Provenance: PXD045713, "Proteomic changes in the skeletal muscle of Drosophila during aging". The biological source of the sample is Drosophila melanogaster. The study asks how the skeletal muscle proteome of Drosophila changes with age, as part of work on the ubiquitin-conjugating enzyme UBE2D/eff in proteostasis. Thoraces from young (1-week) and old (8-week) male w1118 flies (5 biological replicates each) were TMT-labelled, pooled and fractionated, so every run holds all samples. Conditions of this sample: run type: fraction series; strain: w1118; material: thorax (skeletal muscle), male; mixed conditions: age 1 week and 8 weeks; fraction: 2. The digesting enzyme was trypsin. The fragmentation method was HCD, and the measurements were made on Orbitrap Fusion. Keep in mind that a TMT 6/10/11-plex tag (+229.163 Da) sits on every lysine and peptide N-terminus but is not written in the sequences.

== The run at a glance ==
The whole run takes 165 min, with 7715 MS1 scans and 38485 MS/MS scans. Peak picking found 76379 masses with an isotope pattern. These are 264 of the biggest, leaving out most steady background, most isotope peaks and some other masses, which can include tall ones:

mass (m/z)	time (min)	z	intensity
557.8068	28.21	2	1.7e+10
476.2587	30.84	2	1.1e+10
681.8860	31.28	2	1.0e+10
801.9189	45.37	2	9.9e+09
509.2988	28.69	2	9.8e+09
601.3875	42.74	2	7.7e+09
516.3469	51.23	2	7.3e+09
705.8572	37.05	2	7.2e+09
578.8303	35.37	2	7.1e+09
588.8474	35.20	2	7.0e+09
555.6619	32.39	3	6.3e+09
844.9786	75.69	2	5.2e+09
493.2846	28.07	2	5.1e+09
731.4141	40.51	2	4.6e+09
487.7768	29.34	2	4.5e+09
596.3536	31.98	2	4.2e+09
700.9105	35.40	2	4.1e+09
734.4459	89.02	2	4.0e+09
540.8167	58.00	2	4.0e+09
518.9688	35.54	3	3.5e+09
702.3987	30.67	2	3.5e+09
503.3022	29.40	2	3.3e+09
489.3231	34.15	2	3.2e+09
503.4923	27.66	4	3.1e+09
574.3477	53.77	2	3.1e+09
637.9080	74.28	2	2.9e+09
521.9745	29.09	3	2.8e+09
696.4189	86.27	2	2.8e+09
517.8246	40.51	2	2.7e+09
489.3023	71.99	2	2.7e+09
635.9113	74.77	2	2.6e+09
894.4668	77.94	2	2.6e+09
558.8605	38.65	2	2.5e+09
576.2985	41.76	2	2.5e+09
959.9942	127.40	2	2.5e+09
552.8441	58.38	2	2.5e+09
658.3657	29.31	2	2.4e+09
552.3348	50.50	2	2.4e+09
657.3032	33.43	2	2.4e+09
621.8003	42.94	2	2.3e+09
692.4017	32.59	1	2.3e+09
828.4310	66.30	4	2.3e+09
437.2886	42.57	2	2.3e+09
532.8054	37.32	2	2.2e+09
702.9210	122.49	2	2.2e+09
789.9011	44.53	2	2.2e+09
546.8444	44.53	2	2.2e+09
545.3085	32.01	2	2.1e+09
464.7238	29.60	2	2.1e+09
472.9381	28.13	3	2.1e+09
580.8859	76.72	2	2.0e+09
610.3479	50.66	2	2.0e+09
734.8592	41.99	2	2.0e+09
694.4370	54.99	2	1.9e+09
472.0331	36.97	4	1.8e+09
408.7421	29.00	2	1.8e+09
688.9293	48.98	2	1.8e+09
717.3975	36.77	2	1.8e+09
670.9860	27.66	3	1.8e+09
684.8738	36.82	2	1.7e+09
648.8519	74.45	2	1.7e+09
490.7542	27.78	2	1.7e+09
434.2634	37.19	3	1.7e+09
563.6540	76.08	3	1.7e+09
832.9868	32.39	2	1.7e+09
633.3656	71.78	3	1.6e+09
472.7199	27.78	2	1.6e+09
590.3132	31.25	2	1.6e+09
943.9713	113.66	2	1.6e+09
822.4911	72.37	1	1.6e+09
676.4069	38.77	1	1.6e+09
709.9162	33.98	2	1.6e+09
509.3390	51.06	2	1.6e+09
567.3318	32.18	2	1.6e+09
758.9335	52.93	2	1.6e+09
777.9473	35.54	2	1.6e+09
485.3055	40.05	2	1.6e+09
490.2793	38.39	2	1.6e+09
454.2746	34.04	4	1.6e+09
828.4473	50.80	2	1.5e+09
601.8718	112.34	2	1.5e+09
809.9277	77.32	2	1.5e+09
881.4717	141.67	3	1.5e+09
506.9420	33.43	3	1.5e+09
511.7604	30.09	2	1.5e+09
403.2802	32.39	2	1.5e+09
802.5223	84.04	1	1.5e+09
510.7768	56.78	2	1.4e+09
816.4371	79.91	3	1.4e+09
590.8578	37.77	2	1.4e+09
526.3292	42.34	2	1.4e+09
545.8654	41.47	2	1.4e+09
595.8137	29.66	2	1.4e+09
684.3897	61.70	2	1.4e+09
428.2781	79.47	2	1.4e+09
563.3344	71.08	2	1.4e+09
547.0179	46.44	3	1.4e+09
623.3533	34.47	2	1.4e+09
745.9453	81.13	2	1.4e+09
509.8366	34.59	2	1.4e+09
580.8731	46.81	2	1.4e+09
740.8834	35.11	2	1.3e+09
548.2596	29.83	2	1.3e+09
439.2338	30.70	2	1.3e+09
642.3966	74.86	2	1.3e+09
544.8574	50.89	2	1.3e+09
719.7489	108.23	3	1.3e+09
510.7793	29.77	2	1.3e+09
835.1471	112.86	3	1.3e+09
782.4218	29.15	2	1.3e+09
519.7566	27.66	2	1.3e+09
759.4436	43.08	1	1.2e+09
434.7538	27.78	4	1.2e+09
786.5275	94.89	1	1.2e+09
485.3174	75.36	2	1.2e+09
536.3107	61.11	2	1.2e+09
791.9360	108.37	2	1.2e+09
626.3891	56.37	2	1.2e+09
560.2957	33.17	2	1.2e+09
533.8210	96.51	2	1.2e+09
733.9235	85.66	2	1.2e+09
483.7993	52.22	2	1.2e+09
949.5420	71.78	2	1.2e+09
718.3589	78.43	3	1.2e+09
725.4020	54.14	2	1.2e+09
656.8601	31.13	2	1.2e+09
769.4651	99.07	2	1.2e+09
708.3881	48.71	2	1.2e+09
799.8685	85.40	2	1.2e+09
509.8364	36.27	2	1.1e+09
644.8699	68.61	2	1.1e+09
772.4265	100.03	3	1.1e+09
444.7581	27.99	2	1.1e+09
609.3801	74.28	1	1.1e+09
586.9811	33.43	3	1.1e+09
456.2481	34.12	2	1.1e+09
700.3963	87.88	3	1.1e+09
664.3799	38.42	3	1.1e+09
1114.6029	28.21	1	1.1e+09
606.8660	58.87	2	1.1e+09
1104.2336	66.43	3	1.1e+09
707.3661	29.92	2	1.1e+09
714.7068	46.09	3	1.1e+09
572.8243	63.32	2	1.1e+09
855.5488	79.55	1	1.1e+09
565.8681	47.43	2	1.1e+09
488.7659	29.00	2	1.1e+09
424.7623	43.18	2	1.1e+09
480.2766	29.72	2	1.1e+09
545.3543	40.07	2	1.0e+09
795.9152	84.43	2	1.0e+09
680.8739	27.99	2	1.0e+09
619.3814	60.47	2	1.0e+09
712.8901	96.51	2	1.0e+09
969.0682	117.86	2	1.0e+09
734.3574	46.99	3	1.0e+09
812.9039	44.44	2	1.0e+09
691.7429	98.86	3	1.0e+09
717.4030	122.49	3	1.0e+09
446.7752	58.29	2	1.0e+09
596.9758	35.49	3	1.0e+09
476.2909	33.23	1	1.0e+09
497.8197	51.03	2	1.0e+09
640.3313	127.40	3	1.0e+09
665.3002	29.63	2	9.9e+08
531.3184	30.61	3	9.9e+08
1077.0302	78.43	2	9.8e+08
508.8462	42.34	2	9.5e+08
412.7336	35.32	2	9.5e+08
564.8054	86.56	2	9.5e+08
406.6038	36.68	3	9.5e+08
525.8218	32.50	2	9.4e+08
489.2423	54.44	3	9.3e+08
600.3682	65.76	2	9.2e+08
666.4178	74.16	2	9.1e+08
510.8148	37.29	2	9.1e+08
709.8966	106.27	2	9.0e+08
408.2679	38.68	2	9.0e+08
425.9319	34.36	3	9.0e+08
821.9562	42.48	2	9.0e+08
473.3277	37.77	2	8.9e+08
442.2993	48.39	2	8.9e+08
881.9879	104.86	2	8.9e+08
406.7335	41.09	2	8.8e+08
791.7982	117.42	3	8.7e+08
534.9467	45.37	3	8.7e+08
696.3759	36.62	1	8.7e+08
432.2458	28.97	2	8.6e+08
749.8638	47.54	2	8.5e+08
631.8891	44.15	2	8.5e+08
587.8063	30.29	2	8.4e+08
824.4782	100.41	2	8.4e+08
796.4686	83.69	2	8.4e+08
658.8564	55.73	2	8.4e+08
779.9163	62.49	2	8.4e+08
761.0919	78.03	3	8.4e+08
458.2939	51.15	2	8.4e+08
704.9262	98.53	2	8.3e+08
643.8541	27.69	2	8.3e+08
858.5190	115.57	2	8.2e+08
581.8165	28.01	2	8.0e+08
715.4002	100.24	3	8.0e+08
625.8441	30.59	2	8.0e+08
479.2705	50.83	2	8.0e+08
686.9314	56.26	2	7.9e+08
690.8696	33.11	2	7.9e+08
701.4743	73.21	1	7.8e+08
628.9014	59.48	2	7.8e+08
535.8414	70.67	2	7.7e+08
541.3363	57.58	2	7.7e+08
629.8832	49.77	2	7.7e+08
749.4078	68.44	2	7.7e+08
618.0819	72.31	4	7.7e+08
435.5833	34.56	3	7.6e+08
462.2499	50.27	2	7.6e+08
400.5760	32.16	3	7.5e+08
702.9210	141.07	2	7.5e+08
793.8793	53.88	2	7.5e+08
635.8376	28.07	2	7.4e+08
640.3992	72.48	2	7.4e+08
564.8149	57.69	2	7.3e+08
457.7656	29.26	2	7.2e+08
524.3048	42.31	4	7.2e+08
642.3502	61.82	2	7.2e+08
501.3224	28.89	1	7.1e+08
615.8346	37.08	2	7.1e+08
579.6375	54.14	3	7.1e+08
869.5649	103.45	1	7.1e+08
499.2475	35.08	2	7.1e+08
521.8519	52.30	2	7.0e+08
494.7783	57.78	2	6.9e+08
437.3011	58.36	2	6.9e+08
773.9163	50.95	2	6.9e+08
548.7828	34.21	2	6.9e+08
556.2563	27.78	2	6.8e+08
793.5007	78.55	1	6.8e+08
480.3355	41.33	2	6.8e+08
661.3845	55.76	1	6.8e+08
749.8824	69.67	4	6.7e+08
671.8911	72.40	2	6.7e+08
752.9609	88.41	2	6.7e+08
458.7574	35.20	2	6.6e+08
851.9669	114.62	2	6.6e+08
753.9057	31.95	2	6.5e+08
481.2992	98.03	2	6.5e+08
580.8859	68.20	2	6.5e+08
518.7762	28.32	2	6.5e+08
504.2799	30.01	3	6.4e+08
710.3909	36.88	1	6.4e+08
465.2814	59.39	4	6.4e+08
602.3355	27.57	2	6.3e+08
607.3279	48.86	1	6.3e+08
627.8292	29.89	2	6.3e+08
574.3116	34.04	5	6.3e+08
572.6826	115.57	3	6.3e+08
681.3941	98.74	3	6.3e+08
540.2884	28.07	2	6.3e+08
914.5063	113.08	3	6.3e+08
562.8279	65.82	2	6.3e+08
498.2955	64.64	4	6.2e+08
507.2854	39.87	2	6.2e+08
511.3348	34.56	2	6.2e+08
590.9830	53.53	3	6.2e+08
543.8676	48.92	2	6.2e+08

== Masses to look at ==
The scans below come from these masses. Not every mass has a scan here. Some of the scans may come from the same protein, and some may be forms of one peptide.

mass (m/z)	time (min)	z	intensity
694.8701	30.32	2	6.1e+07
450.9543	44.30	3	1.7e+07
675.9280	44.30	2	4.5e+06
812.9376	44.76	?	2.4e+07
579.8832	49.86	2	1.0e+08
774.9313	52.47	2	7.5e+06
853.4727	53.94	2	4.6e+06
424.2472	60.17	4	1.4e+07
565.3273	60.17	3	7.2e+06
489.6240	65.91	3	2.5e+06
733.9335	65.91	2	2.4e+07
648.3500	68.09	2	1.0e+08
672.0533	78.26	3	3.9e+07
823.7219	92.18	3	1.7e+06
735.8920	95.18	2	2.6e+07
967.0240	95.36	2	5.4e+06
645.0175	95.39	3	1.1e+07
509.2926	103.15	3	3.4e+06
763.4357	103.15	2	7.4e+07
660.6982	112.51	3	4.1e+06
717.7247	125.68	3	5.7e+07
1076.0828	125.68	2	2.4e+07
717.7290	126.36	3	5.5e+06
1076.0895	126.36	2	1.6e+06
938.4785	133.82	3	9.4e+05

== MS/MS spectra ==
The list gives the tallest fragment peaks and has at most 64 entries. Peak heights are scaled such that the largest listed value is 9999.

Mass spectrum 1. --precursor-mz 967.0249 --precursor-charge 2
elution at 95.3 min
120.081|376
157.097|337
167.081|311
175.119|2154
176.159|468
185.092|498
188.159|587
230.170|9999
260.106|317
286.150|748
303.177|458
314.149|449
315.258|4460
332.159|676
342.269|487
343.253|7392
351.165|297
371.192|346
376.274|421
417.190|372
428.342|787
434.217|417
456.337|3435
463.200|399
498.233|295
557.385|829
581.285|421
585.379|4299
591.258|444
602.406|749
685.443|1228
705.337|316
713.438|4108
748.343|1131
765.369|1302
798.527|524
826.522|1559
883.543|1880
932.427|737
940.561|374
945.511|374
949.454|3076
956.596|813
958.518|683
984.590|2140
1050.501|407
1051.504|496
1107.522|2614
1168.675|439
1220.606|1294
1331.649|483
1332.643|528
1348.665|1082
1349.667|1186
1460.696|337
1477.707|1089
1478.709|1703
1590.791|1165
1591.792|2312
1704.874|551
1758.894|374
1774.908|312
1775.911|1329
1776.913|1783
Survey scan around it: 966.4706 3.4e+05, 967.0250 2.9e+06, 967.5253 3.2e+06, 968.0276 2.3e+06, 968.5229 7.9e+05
Ion assignments: {"imm(F)": 120.08, "int. PS-CO": 157.10, "int. PS-H2O": 167.08, "y1": 175.12, "int. PS": 185.09, "tag ion": 230.17, "int. MQ": 260.11, "y2-NH3": 286.15, "y2": 303.18, "int. PSF-H2O": 314.15, "a1": 315.26, "int. PSF": 332.16, "b1": 343.25, "int. IEQ": 371.19, "y3-NH3": 417.19, "a2": 428.34, "y3": 434.22, "b2": 456.34, "int. PSFM": 463.20, "a3": 557.39, "y4": 581.29, "b3": 585.38, "int. PSFMQ": 591.26, "a4": 685.44, "b4": 713.44, "y6-NH3": 748.34, "y6": 765.37, "a5": 798.53, "b5": 826.52, "b6": 883.54, "y8-NH3": 932.43, "y8": 949.45, "a7": 956.60, "b7": 984.59, "y9": 1050.50, "y9 iso1": 1051.50, "y10": 1107.52, "b9": 1168.68, "y11": 1220.61, "y12-NH3": 1331.65, "y12-NH3 iso1": 1332.64, "y12": 1348.67, "y12 iso1": 1349.67, "y13": 1477.71, "y13 iso1": 1478.71, "y14": 1590.79}
Proposed peptides:
  IIEQLGTPSPSFMQR, 99%
From: Stress-activated protein kinase JNK (bsk, P92208)

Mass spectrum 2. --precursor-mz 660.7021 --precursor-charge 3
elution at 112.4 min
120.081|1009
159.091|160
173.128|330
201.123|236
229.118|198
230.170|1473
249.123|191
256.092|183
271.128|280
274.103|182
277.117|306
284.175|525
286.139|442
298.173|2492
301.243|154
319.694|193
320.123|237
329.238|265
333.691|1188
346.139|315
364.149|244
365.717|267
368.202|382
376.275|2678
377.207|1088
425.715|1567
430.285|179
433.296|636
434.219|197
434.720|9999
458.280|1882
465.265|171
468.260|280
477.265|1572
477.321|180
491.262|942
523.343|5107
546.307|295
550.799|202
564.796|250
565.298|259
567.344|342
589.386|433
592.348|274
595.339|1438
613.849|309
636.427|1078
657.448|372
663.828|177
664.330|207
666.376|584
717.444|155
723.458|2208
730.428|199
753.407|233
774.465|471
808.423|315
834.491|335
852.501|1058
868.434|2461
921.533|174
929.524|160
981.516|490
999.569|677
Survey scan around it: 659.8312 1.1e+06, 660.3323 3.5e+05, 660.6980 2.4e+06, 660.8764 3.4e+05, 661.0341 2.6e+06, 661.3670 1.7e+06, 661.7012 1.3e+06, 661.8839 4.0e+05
Ion assignments: {"imm(F)": 120.08, "int. SI-CO": 173.13, "int. SI": 201.12, "int. DI": 229.12, "tag ion": 230.17, "int. FE-CO": 249.12, "int. ASD-H2O": 256.09, "int. ASD": 274.10, "int. FE": 277.12, "b3++": 298.17, "a1": 301.24, "b1": 329.24, "b4++": 333.69, "int. FES-H2O": 346.14, "int. FES": 364.15, "b5-H2O++": 368.20, "y1": 376.28, "b5++": 377.21, "b6-H2O++": 425.72, "a2": 430.29, "b6++": 434.72, "b2": 458.28, "b7++": 491.26, "y2": 523.34, "b8++": 564.80, "b8++ iso1": 565.30, "a3": 567.34, "b3": 595.34, "y3": 636.43, "b10-H2O++": 663.83, "b10-H2O++ iso1": 664.33, "b4": 666.38, "y4": 723.46, "b5": 753.41, "y5-H2O": 834.49, "y5": 852.50, "b6": 868.43, "b7": 981.52, "y6": 999.57}
Proposed peptides:
  VEHASDIFESIFK, 90%
From: Phosphatidylinositol-3-phosphatase SAC1 (Sac1, Q9W0I6)

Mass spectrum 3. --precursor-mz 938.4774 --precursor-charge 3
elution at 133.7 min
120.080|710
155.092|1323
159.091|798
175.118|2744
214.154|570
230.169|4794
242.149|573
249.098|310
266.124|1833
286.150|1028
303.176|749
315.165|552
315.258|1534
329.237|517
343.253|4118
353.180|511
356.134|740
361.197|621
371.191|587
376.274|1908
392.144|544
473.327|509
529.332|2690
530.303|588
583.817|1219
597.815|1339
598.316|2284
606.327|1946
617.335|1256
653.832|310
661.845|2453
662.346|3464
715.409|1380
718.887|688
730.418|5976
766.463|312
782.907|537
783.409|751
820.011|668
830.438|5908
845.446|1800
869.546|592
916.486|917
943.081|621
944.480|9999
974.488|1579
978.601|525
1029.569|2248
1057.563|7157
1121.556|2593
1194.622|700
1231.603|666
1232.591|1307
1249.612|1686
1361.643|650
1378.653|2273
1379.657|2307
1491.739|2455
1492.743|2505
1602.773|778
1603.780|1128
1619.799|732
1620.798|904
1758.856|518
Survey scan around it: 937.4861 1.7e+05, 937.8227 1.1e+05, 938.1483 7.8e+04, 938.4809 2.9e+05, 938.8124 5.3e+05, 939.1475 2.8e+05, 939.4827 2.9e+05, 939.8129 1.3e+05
Ion assignments: {"imm(F)": 120.08, "imm(W)": 159.09, "y1": 175.12, "int. QL-CO": 214.15, "tag ion": 230.17, "int. QL": 242.15, "int. HQ": 266.12, "y2-NH3": 286.15, "y2": 303.18, "int. LSN": 315.17, "a1": 315.26, "b1": 343.25, "int. QLE-H2O": 353.18, "int. QLE": 371.19, "int. FED": 392.14, "b2": 529.33, "y4": 530.30, "b7++": 597.82, "y5": 617.34, "b8++": 661.85, "b8++ iso1": 662.35, "b3": 715.41, "y6": 730.42, "b10++": 782.91, "b10++ iso1": 783.41, "b4": 830.44, "y7": 845.45, "a5": 916.49, "b5": 944.48, "y8": 974.49, "a6": 1029.57, "b6": 1057.56, "y9": 1121.56, "b7": 1194.62, "y10-H2O": 1231.60, "y10-NH3": 1232.59, "y10": 1249.61, "y11": 1378.65, "y11 iso1": 1379.66, "y12": 1491.74, "y12 iso1": 1492.74, "y13-NH3": 1602.77, "y13-NH3 iso1": 1603.78, "y13": 1619.80, "y13 iso1": 1620.80}
Proposed peptides:
  LWWDNLHQLEQFEDLSNIQR, 99%
From: isopentenyl-diphosphate Delta-isomerase (CG5919-RA, B5RIJ6)

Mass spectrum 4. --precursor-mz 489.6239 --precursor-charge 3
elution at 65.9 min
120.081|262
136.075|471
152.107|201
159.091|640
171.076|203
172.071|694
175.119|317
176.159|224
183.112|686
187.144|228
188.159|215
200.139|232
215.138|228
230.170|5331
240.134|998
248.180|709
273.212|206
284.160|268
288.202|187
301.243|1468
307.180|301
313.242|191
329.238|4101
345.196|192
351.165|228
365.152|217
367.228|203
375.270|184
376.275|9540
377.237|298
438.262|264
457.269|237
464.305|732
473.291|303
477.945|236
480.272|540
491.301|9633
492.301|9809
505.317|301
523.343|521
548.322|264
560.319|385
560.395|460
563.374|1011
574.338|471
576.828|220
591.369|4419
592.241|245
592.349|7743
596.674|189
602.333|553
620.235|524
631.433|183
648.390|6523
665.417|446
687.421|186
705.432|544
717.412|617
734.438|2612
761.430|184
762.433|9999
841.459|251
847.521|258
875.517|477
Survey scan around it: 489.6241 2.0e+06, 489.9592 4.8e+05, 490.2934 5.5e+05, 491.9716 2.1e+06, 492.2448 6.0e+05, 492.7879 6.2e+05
Ion assignments: {"imm(Y)": 136.08, "int. GN": 172.07, "int. LT-CO": 187.14, "int. LT": 215.14, "tag ion": 230.17, "a1": 301.24, "b1": 329.24, "y1": 376.28, "a2": 464.31, "y2-H2O": 473.29, "y2": 491.30, "b2": 492.30, "a3": 563.37, "y3-H2O": 574.34, "b3": 591.37, "y3": 592.35, "b4": 648.39, "y4-H2O": 687.42, "y4": 705.43, "a5": 734.44, "b5": 762.43, "a6": 847.52, "b6": 875.52}
Proposed peptides:
  VYVGNLTDK, 99%
From: RNA-binding protein Rsf1 (Rsf1, Q24491)

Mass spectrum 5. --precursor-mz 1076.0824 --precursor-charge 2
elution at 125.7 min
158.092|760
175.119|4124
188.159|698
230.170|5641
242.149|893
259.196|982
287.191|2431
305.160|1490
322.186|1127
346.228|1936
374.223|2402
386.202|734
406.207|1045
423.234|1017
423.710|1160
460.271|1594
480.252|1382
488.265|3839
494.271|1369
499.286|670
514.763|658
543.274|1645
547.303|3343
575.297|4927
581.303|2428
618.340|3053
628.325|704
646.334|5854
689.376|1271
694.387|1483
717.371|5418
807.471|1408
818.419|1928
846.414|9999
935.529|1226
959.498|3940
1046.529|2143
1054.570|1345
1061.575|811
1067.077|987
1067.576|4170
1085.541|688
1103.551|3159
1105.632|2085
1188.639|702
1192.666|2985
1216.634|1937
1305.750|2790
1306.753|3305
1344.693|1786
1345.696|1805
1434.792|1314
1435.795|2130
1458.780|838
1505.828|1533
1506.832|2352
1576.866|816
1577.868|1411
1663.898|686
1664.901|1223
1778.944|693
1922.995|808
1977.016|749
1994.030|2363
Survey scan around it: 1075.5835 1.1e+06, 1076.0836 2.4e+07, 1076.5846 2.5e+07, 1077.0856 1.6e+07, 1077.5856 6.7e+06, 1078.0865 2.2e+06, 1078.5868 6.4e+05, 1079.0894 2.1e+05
Ion assignments: {"y1-NH3": 158.09, "y1": 175.12, "tag ion": 230.17, "int. LQ": 242.15, "a1": 259.20, "b1": 287.19, "y2-NH3": 305.16, "y2": 322.19, "a2": 346.23, "b2": 374.22, "int. SGLQ": 386.20, "y3-NH3": 406.21, "y3": 423.23, "a3": 460.27, "b3": 488.27, "y4": 494.27, "a4": 547.30, "b4": 575.30, "y5": 581.30, "a5": 618.34, "b5-H2O": 628.33, "b5": 646.33, "a6": 689.38, "y6": 694.39, "b6": 717.37, "y7": 807.47, "a7": 818.42, "b7": 846.41, "y8": 935.53, "b8": 959.50, "b9": 1046.53, "p-H2O++": 1067.08, "p-NH3++": 1067.58, "b10-H2O": 1085.54, "b10": 1103.55, "y10": 1105.63, "a11": 1188.64, "y11": 1192.67, "b11": 1216.63, "y12": 1305.75, "y12 iso1": 1306.75, "b12": 1344.69, "b12 iso1": 1345.70, "y13": 1434.79, "y13 iso1": 1435.80, "y14": 1505.83, "y14 iso1": 1506.83, "y15": 1576.87, "y15 iso1": 1577.87, "y16": 1663.90, "y16 iso1": 1664.90}
Proposed peptides:
  GSNSAAELSGLQLLSATFR, 99%
From: UNC93-like protein (CG4928, Q9Y115)

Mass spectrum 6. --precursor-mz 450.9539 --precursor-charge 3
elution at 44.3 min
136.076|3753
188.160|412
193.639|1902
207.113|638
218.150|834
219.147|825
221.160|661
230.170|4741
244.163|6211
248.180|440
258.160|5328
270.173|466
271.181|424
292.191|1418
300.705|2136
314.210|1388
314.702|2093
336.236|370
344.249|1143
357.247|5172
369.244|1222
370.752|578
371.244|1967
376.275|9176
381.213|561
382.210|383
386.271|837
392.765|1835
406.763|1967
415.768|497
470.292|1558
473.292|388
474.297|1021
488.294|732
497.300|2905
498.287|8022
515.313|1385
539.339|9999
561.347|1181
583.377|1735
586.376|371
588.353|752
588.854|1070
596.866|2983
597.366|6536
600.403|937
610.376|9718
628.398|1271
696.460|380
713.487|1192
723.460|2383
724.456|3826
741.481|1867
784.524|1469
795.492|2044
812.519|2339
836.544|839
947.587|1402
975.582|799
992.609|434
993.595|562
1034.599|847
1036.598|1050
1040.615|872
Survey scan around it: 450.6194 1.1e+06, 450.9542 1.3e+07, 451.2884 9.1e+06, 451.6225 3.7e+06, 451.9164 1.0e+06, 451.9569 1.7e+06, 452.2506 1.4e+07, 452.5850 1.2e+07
Ion assignments: {"imm(Y)": 136.08, "b1++": 193.64, "tag ion": 230.17, "b2++": 258.16, "y2++": 270.17, "b3++": 314.70, "b4++": 371.24, "y1": 376.28, "b1": 386.27, "b5++": 406.76, "b6++": 488.29, "b2-H2O": 497.30, "b2-NH3": 498.29, "b2": 515.31, "y2": 539.34, "a3": 600.40, "y3": 610.38, "b3": 628.40, "a4": 713.49, "y4": 723.46, "b4-NH3": 724.46, "b4": 741.48, "a5": 784.52, "b5-NH3": 795.49, "b5": 812.52, "y5": 836.54, "a6": 947.59, "b6": 975.58}
Proposed peptides:
  REILAYK, 99%
From: RE13429p (CG10634, Q8IGW2)

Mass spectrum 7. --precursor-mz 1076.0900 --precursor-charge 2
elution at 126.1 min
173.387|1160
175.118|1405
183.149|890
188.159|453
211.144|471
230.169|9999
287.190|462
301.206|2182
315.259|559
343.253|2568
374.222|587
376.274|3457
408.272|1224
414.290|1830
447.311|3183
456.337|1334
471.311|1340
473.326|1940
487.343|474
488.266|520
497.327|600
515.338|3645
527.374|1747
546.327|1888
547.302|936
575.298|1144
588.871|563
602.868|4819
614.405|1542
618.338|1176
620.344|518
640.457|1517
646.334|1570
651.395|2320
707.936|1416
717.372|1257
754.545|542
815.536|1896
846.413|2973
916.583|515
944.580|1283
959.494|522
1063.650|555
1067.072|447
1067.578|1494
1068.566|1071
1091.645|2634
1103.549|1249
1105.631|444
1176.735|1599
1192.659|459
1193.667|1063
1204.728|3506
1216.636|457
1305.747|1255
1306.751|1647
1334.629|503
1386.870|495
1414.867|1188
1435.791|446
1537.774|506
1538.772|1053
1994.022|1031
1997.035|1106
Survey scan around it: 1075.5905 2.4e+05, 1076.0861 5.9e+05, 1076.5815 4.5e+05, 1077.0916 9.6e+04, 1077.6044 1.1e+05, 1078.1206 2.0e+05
The same precursor as scan 5 and at about the same time. Recurring here: scan 5's b7, b8, b10, b11, y1, y10, y11 and y12.
Ion assignments: {"y1": 175.12, "tag ion": 230.17, "b1": 287.19, "b2": 374.22, "b3": 488.27, "a4": 547.30, "b4": 575.30, "a5": 618.34, "b5": 646.33, "b6": 717.37, "b7": 846.41, "b8": 959.49, "p-H2O++": 1067.07, "b10": 1103.55, "y10": 1105.63, "y11": 1192.66, "b11": 1216.64, "y12": 1305.75, "y12 iso1": 1306.75}
Proposed peptides:
  GSNSAAELSGLQLLSATFR, 90%
From: UNC93-like protein (CG4928, Q9Y115)

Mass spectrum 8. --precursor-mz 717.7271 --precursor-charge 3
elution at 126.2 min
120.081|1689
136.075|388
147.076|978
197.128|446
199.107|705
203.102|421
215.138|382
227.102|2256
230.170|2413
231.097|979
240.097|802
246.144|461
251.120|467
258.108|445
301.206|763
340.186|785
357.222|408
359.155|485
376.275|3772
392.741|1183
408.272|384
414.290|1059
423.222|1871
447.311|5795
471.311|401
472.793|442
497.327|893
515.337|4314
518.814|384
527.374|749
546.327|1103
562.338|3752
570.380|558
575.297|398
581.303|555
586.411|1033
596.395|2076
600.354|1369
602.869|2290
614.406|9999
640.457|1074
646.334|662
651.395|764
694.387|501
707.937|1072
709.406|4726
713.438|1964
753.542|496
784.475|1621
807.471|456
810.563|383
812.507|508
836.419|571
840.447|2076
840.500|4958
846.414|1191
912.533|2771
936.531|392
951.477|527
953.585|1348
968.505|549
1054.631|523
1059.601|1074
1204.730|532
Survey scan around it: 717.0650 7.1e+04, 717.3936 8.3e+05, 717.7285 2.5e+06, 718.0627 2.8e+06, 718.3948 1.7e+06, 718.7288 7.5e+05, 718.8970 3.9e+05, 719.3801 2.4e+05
The same neutral mass as scan 7, in a different charge state and at about the same time. Recurring here: that scan's b4, b5 and b7.
Ion assignments: {"imm(F)": 120.08, "tag ion": 230.17, "b4": 575.30, "y5": 581.30, "b5": 646.33, "y6": 694.39, "y7": 807.47, "b7": 846.41}
Proposed peptides:
  GSNSAAELSGLQLLSATFR, 90%
From: UNC93-like protein (CG4928, Q9Y115)

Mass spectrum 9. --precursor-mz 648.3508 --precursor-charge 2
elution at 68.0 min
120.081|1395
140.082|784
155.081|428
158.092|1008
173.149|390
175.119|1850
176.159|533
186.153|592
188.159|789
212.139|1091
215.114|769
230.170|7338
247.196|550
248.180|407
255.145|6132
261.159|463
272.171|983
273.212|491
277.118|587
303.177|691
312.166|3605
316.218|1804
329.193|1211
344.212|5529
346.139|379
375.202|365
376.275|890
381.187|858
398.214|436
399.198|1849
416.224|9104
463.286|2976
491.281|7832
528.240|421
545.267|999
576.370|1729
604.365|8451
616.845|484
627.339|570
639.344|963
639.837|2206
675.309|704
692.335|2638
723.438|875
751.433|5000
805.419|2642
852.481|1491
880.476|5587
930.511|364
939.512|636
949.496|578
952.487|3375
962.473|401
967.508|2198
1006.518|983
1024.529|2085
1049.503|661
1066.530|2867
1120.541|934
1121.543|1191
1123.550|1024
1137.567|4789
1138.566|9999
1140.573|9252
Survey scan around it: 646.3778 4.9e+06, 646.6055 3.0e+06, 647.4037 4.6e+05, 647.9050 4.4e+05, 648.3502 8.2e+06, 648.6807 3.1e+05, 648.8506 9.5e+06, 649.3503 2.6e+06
Ion assignments: {"imm(F)": 120.08, "int. GP": 155.08, "y1-NH3": 158.09, "y1": 175.12, "tag ion": 230.17, "y2-NH3": 255.15, "int. FI": 261.16, "y2": 272.17, "int. FE": 277.12, "y3-NH3": 312.17, "a1": 316.22, "y3": 329.19, "b1": 344.21, "y4-H2O": 398.21, "y4-NH3": 399.20, "y4": 416.22, "a2": 463.29, "b2": 491.28, "y5-NH3": 528.24, "y5": 545.27, "a3": 576.37, "b3": 604.37, "p-H2O++": 639.34, "p-NH3++": 639.84, "y6-NH3": 675.31, "y6": 692.34, "a4": 723.44, "b4": 751.43, "y7": 805.42, "a5": 852.48, "b5": 880.48, "a6": 939.51, "b6-H2O": 949.50, "y8": 952.49, "b6": 967.51, "b7-H2O": 1006.52, "b7": 1024.53}
Proposed peptides:
  NFIFESGPR, 99%
From: Protoporphyrinogen oxidase (Ppox, Q9U8D0)

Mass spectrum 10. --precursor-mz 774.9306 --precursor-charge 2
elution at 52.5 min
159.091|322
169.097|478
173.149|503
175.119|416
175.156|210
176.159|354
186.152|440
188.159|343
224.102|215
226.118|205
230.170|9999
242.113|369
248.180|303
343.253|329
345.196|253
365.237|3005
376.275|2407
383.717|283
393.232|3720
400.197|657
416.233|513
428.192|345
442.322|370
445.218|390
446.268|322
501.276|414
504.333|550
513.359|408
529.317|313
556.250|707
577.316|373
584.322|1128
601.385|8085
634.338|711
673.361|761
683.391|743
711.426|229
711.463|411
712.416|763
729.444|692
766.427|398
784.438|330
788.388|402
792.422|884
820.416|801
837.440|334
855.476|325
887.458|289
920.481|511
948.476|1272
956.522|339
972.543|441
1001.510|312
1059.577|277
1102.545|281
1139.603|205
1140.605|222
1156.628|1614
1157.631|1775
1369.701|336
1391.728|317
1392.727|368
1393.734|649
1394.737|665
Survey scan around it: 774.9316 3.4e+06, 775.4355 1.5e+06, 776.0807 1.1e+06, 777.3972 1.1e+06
Ion assignments: {"imm(W)": 159.09, "int. PSG-H2O": 224.10, "int. QP": 226.12, "tag ion": 230.17, "int. PSG": 242.11, "a1": 365.24, "y1": 376.28, "b1": 393.23, "int. PSGW": 428.19, "y2": 504.33, "int. PSGWQ": 556.25, "b3": 577.32, "y3": 601.39, "b4": 634.34, "y4-NH3": 712.42, "y4": 729.44, "a5": 792.42, "b5": 820.42, "a6": 920.48, "b6": 948.48, "y6": 972.54, "y7": 1059.58, "y8-NH3": 1139.60, "y8-NH3 iso1": 1140.61, "y8": 1156.63, "y8 iso1": 1157.63}
Proposed peptides:
  YPSGWQPQK, 99%
From: Large ribosomal subunit protein mL49 (mRpL49, Q9VYI3)

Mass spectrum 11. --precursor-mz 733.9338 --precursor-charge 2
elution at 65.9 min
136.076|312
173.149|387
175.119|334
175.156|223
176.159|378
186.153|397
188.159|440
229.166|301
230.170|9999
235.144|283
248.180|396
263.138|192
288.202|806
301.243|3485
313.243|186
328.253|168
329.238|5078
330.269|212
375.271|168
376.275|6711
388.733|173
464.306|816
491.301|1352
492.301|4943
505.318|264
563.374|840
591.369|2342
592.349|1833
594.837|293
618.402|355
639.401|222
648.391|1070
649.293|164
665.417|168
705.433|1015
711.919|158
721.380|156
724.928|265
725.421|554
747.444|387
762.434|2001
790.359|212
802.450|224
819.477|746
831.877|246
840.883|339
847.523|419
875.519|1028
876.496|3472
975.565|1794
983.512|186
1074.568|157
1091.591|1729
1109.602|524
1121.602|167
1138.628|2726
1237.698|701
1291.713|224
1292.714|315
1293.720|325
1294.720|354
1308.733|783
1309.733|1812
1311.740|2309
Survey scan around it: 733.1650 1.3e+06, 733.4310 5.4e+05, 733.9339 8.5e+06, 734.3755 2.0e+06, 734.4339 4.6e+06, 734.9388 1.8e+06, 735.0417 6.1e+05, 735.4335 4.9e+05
Same neutral mass as scan 4, at another charge and at about the same time. The peaks in common include scan 4's b3, b4, b5, b6, y1, y2, y3 and y4.
Ion assignments: {"imm(Y)": 136.08, "tag ion": 230.17, "int. YV-CO": 235.14, "int. YV": 263.14, "a1": 301.24, "b1": 329.24, "y1": 376.28, "a2": 464.31, "y2": 491.30, "b2": 492.30, "a3": 563.37, "b3": 591.37, "y3": 592.35, "b4": 648.39, "y4": 705.43, "p-H2O++": 724.93, "p-NH3++": 725.42, "b5": 762.43, "y5-NH3": 802.45, "y5": 819.48, "a6": 847.52, "b6": 875.52, "y6": 876.50, "y7": 975.57, "b8-NH3": 1074.57, "b8": 1091.59, "y8-NH3": 1121.60, "y8": 1138.63}
Proposed peptides:
  VYVGNLTDK, 99%
From: RNA-binding protein Rsf1 (Rsf1, Q24491)

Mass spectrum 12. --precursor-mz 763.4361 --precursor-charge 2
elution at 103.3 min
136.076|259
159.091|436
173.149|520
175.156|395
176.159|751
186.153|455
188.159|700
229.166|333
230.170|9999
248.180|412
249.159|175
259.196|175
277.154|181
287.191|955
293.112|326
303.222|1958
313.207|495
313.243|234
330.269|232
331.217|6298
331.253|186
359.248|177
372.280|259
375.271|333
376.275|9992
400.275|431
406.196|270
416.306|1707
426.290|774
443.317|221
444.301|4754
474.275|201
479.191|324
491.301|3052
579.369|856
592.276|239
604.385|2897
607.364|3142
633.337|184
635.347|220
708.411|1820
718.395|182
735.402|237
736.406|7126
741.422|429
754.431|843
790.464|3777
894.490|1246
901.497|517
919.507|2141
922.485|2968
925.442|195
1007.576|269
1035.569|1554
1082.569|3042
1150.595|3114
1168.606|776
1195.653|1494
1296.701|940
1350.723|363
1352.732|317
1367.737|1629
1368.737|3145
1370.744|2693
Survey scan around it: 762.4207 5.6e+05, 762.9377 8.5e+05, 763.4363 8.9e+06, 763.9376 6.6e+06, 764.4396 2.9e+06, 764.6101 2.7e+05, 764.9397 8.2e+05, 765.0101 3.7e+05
Ion assignments: {"imm(Y)": 136.08, "imm(W)": 159.09, "tag ion": 230.17, "int. IY-CO": 249.16, "int. IY": 277.15, "int. YE": 293.11, "a1": 303.22, "b1": 331.22, "y1-NH3": 359.25, "y1": 376.28, "int. IYE": 406.20, "a2": 416.31, "b2-H2O": 426.29, "b2": 444.30, "y2-NH3": 474.28, "int. YEW": 479.19, "y2": 491.30, "a3": 579.37, "int. IYEW": 592.28, "y3": 604.39, "b3": 607.36, "a4": 708.41, "b4-H2O": 718.40, "b4": 736.41, "p-H2O++": 754.43, "y4": 790.46, "a5": 894.49, "y5-H2O": 901.50, "y5": 919.51, "b5": 922.49, "a6": 1007.58, "b6": 1035.57, "y6": 1082.57, "b7": 1150.60, "y7": 1195.65}
Proposed peptides:
  TIYEWLDK, 99%
From: Zinc carboxypeptidase A 1 (CG2915, Q86P95)

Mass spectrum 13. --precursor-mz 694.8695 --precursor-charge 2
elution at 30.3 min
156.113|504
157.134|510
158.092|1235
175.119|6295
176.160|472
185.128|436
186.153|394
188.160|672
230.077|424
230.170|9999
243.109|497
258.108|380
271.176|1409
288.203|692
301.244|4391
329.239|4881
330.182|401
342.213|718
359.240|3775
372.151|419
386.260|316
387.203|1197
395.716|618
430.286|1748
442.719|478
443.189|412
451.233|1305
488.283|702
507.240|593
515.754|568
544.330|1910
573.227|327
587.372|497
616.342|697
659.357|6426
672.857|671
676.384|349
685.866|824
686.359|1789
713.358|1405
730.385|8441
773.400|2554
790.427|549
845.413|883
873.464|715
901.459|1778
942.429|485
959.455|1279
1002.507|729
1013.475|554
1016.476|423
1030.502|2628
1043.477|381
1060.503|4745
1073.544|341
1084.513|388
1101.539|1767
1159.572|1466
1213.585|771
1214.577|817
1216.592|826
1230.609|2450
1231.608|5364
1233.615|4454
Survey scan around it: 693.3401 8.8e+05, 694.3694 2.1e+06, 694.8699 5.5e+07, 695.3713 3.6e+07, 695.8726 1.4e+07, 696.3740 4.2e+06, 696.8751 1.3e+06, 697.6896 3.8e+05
Ion assignments: {"int. AL-CO": 157.13, "y1-NH3": 158.09, "y1": 175.12, "int. AL": 185.13, "int. ND": 230.08, "tag ion": 230.17, "int. NQ": 243.11, "int. QE": 258.11, "y2-NH3": 271.18, "y2": 288.20, "a1": 301.24, "b1": 329.24, "y3-NH3": 342.21, "y3": 359.24, "int. NQE": 372.15, "b2": 430.29, "int. NQEA": 443.19, "y4": 488.28, "b3": 544.33, "y5": 616.34, "b4": 659.36, "p-H2O++": 685.87, "p-NH3++": 686.36, "y6-NH3": 713.36, "y6": 730.39, "b5": 773.40, "y7": 845.41, "a6": 873.46, "b6": 901.46, "y8-NH3": 942.43, "y8": 959.46, "a7": 1002.51, "b7-NH3": 1013.48, "b7": 1030.50, "y9-NH3": 1043.48, "y9": 1060.50, "a8": 1073.54, "b8-NH3": 1084.51, "b8": 1101.54}
Proposed peptides:
  VTNDNQEALR, 99%
From: Carboxypeptidase D (svr, P42787)

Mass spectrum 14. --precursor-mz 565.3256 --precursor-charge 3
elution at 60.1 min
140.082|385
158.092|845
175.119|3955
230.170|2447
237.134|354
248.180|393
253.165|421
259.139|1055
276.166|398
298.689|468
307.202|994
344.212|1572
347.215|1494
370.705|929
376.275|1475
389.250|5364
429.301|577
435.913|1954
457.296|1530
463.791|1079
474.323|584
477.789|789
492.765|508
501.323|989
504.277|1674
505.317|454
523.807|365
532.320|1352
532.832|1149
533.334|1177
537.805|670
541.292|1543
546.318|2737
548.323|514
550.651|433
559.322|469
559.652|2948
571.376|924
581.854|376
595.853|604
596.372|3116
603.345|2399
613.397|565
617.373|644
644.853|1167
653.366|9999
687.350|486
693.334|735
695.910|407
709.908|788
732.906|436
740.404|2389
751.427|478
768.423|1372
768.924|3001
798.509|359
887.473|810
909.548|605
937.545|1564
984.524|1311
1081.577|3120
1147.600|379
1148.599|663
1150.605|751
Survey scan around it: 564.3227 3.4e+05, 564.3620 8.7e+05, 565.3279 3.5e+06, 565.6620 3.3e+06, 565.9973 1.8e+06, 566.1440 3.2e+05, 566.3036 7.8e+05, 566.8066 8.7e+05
Ion assignments: {"y1-NH3": 158.09, "y1": 175.12, "tag ion": 230.17, "int. HV": 237.13, "y2-NH3": 259.14, "y2": 276.17, "b3-NH3++": 298.69, "b3++": 307.20, "b1": 344.21, "b4-NH3++": 347.22, "y6++": 370.71, "y3": 389.25, "a2": 429.30, "b2": 457.30, "b6++": 477.79, "y8++": 492.77, "y4": 504.28, "b7-NH3++": 537.81, "y9++": 541.29, "b7++": 546.32, "p-H2O+++": 559.32, "p-NH3+++": 559.65, "b8++": 595.85, "b3-NH3": 596.37, "y5": 603.35, "b3": 613.40, "b9-NH3++": 644.85, "b9++": 653.37, "int. PPFHVD": 693.33, "b10++": 709.91, "y6": 740.40, "b11-H2O++": 751.43, "y7": 887.47, "b6-NH3": 937.55, "y8": 984.52, "y9": 1081.58}
Proposed peptides:
  NIRPPFHVDITR, 99%
From: UPF0585 protein CG18661 (CG18661, Q9VLF6)

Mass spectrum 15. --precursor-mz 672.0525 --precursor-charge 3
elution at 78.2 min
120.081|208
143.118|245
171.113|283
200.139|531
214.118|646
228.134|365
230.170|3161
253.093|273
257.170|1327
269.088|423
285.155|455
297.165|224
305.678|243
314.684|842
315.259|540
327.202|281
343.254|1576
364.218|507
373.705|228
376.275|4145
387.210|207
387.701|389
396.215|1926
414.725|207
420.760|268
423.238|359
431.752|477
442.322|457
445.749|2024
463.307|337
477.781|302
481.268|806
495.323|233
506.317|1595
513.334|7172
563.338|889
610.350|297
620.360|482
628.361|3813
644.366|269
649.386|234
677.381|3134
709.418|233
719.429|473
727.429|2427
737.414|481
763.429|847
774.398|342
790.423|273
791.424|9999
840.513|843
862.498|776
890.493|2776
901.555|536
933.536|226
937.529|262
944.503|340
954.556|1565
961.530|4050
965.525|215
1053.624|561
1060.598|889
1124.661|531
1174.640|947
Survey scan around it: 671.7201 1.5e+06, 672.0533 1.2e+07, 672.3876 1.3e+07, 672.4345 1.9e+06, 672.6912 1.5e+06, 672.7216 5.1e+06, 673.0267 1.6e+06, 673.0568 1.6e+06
Ion assignments: {"int. VA-CO": 143.12, "int. VA": 171.11, "int. NL-CO": 200.14, "int. NV": 214.12, "int. NL": 228.13, "tag ion": 230.17, "int. DH": 253.09, "y2++": 257.17, "int. NVA": 285.16, "y3-H2O++": 305.68, "y3++": 314.68, "a1": 315.26, "int. VNL": 327.20, "b1": 343.25, "y4++": 364.22, "y1": 376.28, "y5++": 420.76, "y6++": 477.78, "y2-H2O": 495.32, "b2": 506.32, "y2": 513.33, "b3": 563.34, "y3-H2O": 610.35, "y3": 628.36, "a4": 649.39, "b4": 677.38, "y4-H2O": 709.42, "y4": 727.43, "a5": 763.43, "b5-NH3": 774.40, "b5": 791.42, "y5": 840.51, "a6": 862.50, "b6": 890.49, "a7": 933.54, "y6-NH3": 937.53, "b7-NH3": 944.50, "y6": 954.56, "b7": 961.53, "y7": 1053.62, "b8": 1060.60, "y8": 1124.66, "b9": 1174.64}
Proposed peptides:
  LYGNNVAVNLVDHK, 99%
From: Phosphatidylinositol-3-phosphatase SAC1 (Sac1, Q9W0I6)

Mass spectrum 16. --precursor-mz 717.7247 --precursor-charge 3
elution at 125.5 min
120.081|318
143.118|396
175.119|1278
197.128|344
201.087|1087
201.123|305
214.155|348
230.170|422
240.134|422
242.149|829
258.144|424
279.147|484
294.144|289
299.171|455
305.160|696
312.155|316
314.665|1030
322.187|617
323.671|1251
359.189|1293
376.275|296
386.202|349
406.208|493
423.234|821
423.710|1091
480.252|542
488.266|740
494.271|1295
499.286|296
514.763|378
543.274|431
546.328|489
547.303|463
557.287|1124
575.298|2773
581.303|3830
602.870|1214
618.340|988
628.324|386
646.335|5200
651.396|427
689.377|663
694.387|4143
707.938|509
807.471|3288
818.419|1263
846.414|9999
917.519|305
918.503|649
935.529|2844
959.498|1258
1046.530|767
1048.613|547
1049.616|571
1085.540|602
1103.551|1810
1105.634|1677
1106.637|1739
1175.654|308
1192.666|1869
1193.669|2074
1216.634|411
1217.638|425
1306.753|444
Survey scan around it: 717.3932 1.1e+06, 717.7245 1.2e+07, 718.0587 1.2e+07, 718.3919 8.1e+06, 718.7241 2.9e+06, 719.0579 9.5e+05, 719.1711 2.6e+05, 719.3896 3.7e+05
Same neutral mass as scan 5, in a different charge state and at about the same time. Recurring here: scan 5's y3, y4, y5, y6, y7, y8, y10 and y11.
Ion assignments: {"imm(F)": 120.08, "y1": 175.12, "int. AE": 201.09, "int. LS": 201.12, "int. LQ-CO": 214.16, "tag ion": 230.17, "int. LSG-H2O": 240.13, "int. LQ": 242.15, "int. LSG": 258.14, "int. GLQ": 299.17, "y2-NH3": 305.16, "y2": 322.19, "int. SGLQ": 386.20, "y3-NH3": 406.21, "y3": 423.23, "b3": 488.27, "y4": 494.27, "a4": 547.30, "b4-H2O": 557.29, "b4": 575.30, "y5": 581.30, "a5": 618.34, "b5-H2O": 628.32, "b5": 646.34, "y6": 694.39, "y7": 807.47, "a7": 818.42, "b7": 846.41, "y8-H2O": 917.52, "y8-NH3": 918.50, "y8": 935.53, "b8": 959.50, "b9": 1046.53, "y9": 1048.61, "y9 iso1": 1049.62, "b10-H2O": 1085.54, "b10": 1103.55, "y10": 1105.63, "y10 iso1": 1106.64, "y11": 1192.67, "y11 iso1": 1193.67, "b11": 1216.63, "b11 iso1": 1217.64}
Proposed peptides:
  GSNSAAELSGLQLLSATFR, 99%
From: UNC93-like protein (CG4928, Q9Y115)

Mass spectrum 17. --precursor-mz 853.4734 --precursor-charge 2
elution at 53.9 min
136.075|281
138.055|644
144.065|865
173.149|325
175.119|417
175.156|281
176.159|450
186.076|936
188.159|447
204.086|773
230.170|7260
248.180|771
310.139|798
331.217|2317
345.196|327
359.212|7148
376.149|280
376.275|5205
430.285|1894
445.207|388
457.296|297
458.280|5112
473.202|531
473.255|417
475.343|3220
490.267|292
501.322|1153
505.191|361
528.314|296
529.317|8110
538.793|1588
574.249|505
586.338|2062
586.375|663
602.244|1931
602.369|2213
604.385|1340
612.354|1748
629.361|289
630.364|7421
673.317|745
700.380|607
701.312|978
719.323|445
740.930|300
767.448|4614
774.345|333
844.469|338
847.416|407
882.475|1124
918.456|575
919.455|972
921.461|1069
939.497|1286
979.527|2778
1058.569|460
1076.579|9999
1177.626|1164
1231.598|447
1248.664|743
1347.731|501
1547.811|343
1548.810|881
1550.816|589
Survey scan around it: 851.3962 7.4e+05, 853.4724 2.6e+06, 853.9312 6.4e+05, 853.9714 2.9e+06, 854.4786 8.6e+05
Ion assignments: {"imm(Y)": 136.08, "tag ion": 230.17, "int. PPD": 310.14, "a1": 331.22, "b1": 359.21, "int. PDY": 376.15, "y1": 376.28, "a2": 430.29, "b2": 458.28, "int. PPDY": 473.20, "y2": 475.34, "y6++": 490.27, "a3": 501.32, "int. PDYE": 505.19, "b3": 529.32, "y7++": 538.79, "y3-H2O": 586.38, "int. PPDYE": 602.24, "a4": 602.37, "y3": 604.39, "b4-H2O": 612.35, "b4": 630.36, "int. PPDYEV": 701.31, "y4": 767.45, "p-H2O++": 844.47, "y5": 882.48, "b7": 939.50, "y6": 979.53, "y7-H2O": 1058.57, "y7": 1076.58, "y8": 1177.63, "b9": 1231.60, "y9": 1248.66, "y10": 1347.73}
Proposed peptides:
  EVATPPDYEVK, 99%
From: Uncharacterized protein, isoform B (CG15028, Q9VXX6)

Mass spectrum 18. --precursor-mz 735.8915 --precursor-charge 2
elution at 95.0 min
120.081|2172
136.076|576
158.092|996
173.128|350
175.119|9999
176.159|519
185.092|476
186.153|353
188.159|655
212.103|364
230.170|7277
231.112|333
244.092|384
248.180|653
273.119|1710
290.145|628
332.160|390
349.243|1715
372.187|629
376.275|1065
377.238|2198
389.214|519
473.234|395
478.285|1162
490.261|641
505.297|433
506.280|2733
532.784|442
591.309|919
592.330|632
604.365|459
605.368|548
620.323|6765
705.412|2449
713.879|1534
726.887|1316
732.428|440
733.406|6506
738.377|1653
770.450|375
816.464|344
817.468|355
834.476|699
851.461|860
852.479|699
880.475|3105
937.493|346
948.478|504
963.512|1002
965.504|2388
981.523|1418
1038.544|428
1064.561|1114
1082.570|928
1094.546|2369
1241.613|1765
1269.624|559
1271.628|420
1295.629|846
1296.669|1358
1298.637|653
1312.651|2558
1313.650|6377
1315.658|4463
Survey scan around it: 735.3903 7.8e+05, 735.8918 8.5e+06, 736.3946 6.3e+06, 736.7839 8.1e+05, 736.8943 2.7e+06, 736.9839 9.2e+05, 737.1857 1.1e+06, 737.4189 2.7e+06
Ion assignments: {"imm(F)": 120.08, "y1-NH3": 158.09, "y1": 175.12, "tag ion": 230.17, "int. EN": 244.09, "y2-NH3": 273.12, "y2": 290.15, "a1": 349.24, "y3-NH3": 372.19, "b1": 377.24, "y3": 389.21, "y4-NH3": 473.23, "a2": 478.29, "y4": 490.26, "b2": 506.28, "y5": 591.31, "a3": 592.33, "b3": 620.32, "a4": 705.41, "p-H2O++": 726.89, "b4": 733.41, "y6": 738.38, "y7": 851.46, "a5": 852.48, "b5": 880.48, "y8-NH3": 948.48, "b6-H2O": 963.51, "y8": 965.50, "b6": 981.52, "b7-H2O": 1064.56, "b7": 1082.57, "y9": 1094.55, "b9": 1296.67}
Proposed peptides:
  FENIFTTVDR, 99%
From: Adenosine deaminase (Adgf-D, Q9VFS1)

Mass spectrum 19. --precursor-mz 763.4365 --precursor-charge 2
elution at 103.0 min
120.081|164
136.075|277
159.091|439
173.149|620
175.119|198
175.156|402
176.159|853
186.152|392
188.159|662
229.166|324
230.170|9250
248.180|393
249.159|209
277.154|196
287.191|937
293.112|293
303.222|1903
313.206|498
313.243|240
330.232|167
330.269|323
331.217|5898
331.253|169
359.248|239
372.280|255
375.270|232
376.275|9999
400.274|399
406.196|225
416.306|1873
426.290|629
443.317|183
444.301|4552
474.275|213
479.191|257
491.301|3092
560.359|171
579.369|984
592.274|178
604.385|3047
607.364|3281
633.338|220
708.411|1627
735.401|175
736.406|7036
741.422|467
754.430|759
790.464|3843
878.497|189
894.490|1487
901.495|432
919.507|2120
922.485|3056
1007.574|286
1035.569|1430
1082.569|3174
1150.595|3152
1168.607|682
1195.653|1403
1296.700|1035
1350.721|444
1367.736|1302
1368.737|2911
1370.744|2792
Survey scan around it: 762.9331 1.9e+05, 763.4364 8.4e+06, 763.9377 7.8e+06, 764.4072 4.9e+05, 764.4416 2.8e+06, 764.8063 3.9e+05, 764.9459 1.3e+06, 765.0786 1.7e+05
Same precursor as scan 12 and at about the same time. Shared peaks include that scan's b7, y1, y2, y3, y4, y5, y6 and y7.
Ion assignments: {"imm(Y)": 136.08, "imm(W)": 159.09, "tag ion": 230.17, "int. IY-CO": 249.16, "int. IY": 277.15, "int. YE": 293.11, "a1": 303.22, "b1": 331.22, "y1-NH3": 359.25, "y1": 376.28, "int. IYE": 406.20, "a2": 416.31, "b2-H2O": 426.29, "b2": 444.30, "y2-NH3": 474.28, "int. YEW": 479.19, "y2": 491.30, "a3": 579.37, "int. IYEW": 592.27, "y3": 604.39, "b3": 607.36, "a4": 708.41, "b4": 736.41, "p-H2O++": 754.43, "y4": 790.46, "a5": 894.49, "y5-H2O": 901.50, "y5": 919.51, "b5": 922.49, "a6": 1007.57, "b6": 1035.57, "y6": 1082.57, "b7": 1150.60, "y7": 1195.65}
Proposed peptides:
  TIYEWLDK, 99%
From: Zinc carboxypeptidase A 1 (CG2915, Q86P95)

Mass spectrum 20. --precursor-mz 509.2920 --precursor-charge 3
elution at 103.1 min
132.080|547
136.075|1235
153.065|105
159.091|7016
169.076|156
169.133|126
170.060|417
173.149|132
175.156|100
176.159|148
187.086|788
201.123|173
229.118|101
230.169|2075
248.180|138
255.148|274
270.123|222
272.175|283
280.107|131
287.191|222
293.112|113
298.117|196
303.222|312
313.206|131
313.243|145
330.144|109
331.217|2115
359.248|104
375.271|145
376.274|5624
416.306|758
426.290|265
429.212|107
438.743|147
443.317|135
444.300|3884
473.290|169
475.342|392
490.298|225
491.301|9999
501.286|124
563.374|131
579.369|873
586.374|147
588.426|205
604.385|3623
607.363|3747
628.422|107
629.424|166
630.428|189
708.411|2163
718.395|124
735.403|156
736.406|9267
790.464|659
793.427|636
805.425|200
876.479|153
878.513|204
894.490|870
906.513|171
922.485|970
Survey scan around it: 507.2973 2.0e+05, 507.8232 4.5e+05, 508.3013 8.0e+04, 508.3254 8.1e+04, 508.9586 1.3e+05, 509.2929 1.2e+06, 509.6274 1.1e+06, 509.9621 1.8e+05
The same neutral mass as scan 12, in a different charge state and at about the same time. Shared peaks include scan 12's b2, b3, b4, b5, y1, y2, y3 and y4.
Ion assignments: {"imm(Y)": 136.08, "imm(W)": 159.09, "int. LD-CO": 201.12, "int. LD": 229.12, "tag ion": 230.17, "int. YE": 293.11, "a1": 303.22, "b1": 331.22, "y1-NH3": 359.25, "y1": 376.27, "a2": 416.31, "b2-H2O": 426.29, "int. EWL": 429.21, "b2": 444.30, "y2-H2O": 473.29, "y2": 491.30, "a3": 579.37, "y3-H2O": 586.37, "y3": 604.39, "b3": 607.36, "a4": 708.41, "b4-H2O": 718.40, "b4": 736.41, "y4": 790.46, "a5": 894.49, "b5": 922.49}
Proposed peptides:
  TIYEWLDK, 99%
From: Zinc carboxypeptidase A 1 (CG2915, Q86P95)

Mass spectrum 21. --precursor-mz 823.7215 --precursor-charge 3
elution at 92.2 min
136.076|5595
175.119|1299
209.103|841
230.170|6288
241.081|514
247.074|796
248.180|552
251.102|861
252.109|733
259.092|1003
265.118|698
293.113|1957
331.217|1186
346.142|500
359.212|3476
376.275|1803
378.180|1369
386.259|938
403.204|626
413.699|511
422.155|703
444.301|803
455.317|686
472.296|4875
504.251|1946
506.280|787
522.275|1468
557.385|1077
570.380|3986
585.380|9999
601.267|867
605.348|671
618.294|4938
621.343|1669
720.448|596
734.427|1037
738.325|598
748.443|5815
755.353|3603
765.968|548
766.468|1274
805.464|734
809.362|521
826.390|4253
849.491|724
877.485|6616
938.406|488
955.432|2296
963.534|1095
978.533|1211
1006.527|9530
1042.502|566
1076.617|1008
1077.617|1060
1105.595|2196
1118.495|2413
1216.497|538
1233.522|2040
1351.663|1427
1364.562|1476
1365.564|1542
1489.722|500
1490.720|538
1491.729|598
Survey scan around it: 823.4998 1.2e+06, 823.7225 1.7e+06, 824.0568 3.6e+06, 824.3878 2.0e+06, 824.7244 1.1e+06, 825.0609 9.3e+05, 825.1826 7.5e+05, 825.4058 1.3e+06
Ion assignments: {"imm(Y)": 136.08, "y1": 175.12, "int. AH": 209.10, "tag ion": 230.17, "int. EE-H2O": 241.08, "int. MD": 247.07, "int. HN": 252.11, "int. EE": 259.09, "int. YE-CO": 265.12, "int. YE": 293.11, "a1": 331.22, "int. VMD": 346.14, "b1": 359.21, "y6++": 378.18, "y3": 403.20, "y7++": 413.70, "int. YEE": 422.16, "a2": 444.30, "b2": 472.30, "y4": 504.25, "a3": 557.39, "b3": 585.38, "y5-NH3": 601.27, "y5": 618.29, "a4": 720.45, "y6-NH3": 738.33, "b4": 748.44, "y6": 755.35, "y7-NH3": 809.36, "y7": 826.39, "a5": 849.49, "b5": 877.49, "y8-NH3": 938.41, "y8": 955.43, "a6": 978.53, "b6": 1006.53, "b7": 1105.60, "y9": 1118.50, "y10-NH3": 1216.50, "y10": 1233.52, "b9": 1351.66, "y11": 1364.56, "y11 iso1": 1365.56}
Proposed peptides:
  ELIYEEVMDYEAHNTNNR, 99%
From: Stress-activated protein kinase JNK (bsk, P92208)

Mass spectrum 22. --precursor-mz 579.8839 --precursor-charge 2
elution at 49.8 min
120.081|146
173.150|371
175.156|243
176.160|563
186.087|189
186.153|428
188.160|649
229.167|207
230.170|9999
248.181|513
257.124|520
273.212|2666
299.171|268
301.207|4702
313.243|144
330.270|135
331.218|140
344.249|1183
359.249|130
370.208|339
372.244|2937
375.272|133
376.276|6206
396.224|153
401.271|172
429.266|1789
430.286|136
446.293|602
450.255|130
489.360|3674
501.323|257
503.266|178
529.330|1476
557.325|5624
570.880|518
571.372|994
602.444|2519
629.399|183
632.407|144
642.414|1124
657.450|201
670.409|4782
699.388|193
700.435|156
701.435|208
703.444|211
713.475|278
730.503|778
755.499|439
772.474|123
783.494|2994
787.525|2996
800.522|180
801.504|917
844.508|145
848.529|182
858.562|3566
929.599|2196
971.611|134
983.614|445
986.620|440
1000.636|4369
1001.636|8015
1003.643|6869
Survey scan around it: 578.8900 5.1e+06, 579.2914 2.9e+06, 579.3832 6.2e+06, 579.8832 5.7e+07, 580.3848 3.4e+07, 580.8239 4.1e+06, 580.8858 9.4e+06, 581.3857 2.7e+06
Ion assignments: {"int. GQ": 186.09, "tag ion": 230.17, "int. AGQ": 257.12, "a1": 273.21, "int. GQL": 299.17, "b1": 301.21, "a2": 344.25, "y1-NH3": 359.25, "int. AGQL": 370.21, "b2": 372.24, "y1": 376.28, "a3": 401.27, "b3": 429.27, "y2": 489.36, "a4": 529.33, "b4": 557.33, "p-H2O++": 570.88, "p-NH3++": 571.37, "y3": 602.44, "a5": 642.41, "b5": 670.41, "y4-NH3": 713.48, "y4": 730.50, "a6": 755.50, "b6": 783.49, "y5": 787.53, "y6": 858.56}
Proposed peptides:
  AAGQLLK, 99%
From: UPF0585 protein CG18661 (CG18661, Q9VLF6)

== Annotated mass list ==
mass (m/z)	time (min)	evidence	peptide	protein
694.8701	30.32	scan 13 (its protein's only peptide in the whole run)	VTNDNQEALR	svr (rests on one peptide)
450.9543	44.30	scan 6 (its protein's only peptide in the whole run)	REILAYK	RE13429p (Q8IGW2) (rests on one peptide)
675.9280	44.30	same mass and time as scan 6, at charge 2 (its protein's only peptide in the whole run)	REILAYK	RE13429p (Q8IGW2) (rests on one peptide)
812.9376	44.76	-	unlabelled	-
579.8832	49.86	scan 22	AAGQLLK	CG18661
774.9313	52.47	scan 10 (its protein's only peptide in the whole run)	YPSGWQPQK	mRpL49 (rests on one peptide)
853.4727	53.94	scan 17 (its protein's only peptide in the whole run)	EVATPPDYEVK	Uncharacterized protein, isoform B (Q9VXX6) (rests on one peptide)
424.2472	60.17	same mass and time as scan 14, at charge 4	NIRPPFHVDITR	CG18661
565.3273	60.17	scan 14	NIRPPFHVDITR	CG18661
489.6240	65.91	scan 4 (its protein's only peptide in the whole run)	VYVGNLTDK	Rsf1 (rests on one peptide)
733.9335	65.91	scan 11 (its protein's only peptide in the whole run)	VYVGNLTDK	Rsf1 (rests on one peptide)
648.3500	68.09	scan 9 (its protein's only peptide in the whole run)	NFIFESGPR	Ppox (rests on one peptide)
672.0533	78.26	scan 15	LYGNNVAVNLVDHK	Sac1
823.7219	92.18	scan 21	ELIYEEVMDYEAHNTNNR	bsk
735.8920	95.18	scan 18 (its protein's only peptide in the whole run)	FENIFTTVDR	Adgf-D (rests on one peptide)
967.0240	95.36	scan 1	IIEQLGTPSPSFMQR	bsk
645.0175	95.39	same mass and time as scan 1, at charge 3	IIEQLGTPSPSFMQR	bsk
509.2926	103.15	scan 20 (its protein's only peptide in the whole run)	TIYEWLDK	Zinc carboxypeptidase A 1 (Q86P95) (rests on one peptide)
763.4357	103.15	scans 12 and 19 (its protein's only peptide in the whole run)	TIYEWLDK	Zinc carboxypeptidase A 1 (Q86P95) (rests on one peptide)
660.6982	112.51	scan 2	VEHASDIFESIFK	Sac1
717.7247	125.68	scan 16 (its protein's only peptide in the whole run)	GSNSAAELSGLQLLSATFR	CG4928 (rests on one peptide)
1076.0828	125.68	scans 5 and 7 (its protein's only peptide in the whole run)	GSNSAAELSGLQLLSATFR	CG4928 (rests on one peptide)
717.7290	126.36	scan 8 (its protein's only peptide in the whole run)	GSNSAAELSGLQLLSATFR	CG4928 (rests on one peptide)
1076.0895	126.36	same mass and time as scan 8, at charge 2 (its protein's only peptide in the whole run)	GSNSAAELSGLQLLSATFR	CG4928 (rests on one peptide)
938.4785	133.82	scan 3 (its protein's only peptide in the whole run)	LWWDNLHQLEQFEDLSNIQR	isopentenyl-diphosphate Delta-isomerase (B5RIJ6) (rests on one peptide)

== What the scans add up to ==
- Scans 1 and 21: 2 peptides of Stress-activated protein kinase JNK (bsk, P92208). These scans cover residues 235-249 and 353-370 of its 372 residues.
- Scans 2 and 15: 2 peptides of Phosphatidylinositol-3-phosphatase SAC1 (Sac1, Q9W0I6). These scans cover residues 297-310 and 423-435 of its 592 residues.
- Scans 14 and 22: 2 peptides of UPF0585 protein CG18661 (CG18661, Q9VLF6). These scans cover residues 95-106 and 143-149 of its 222 residues.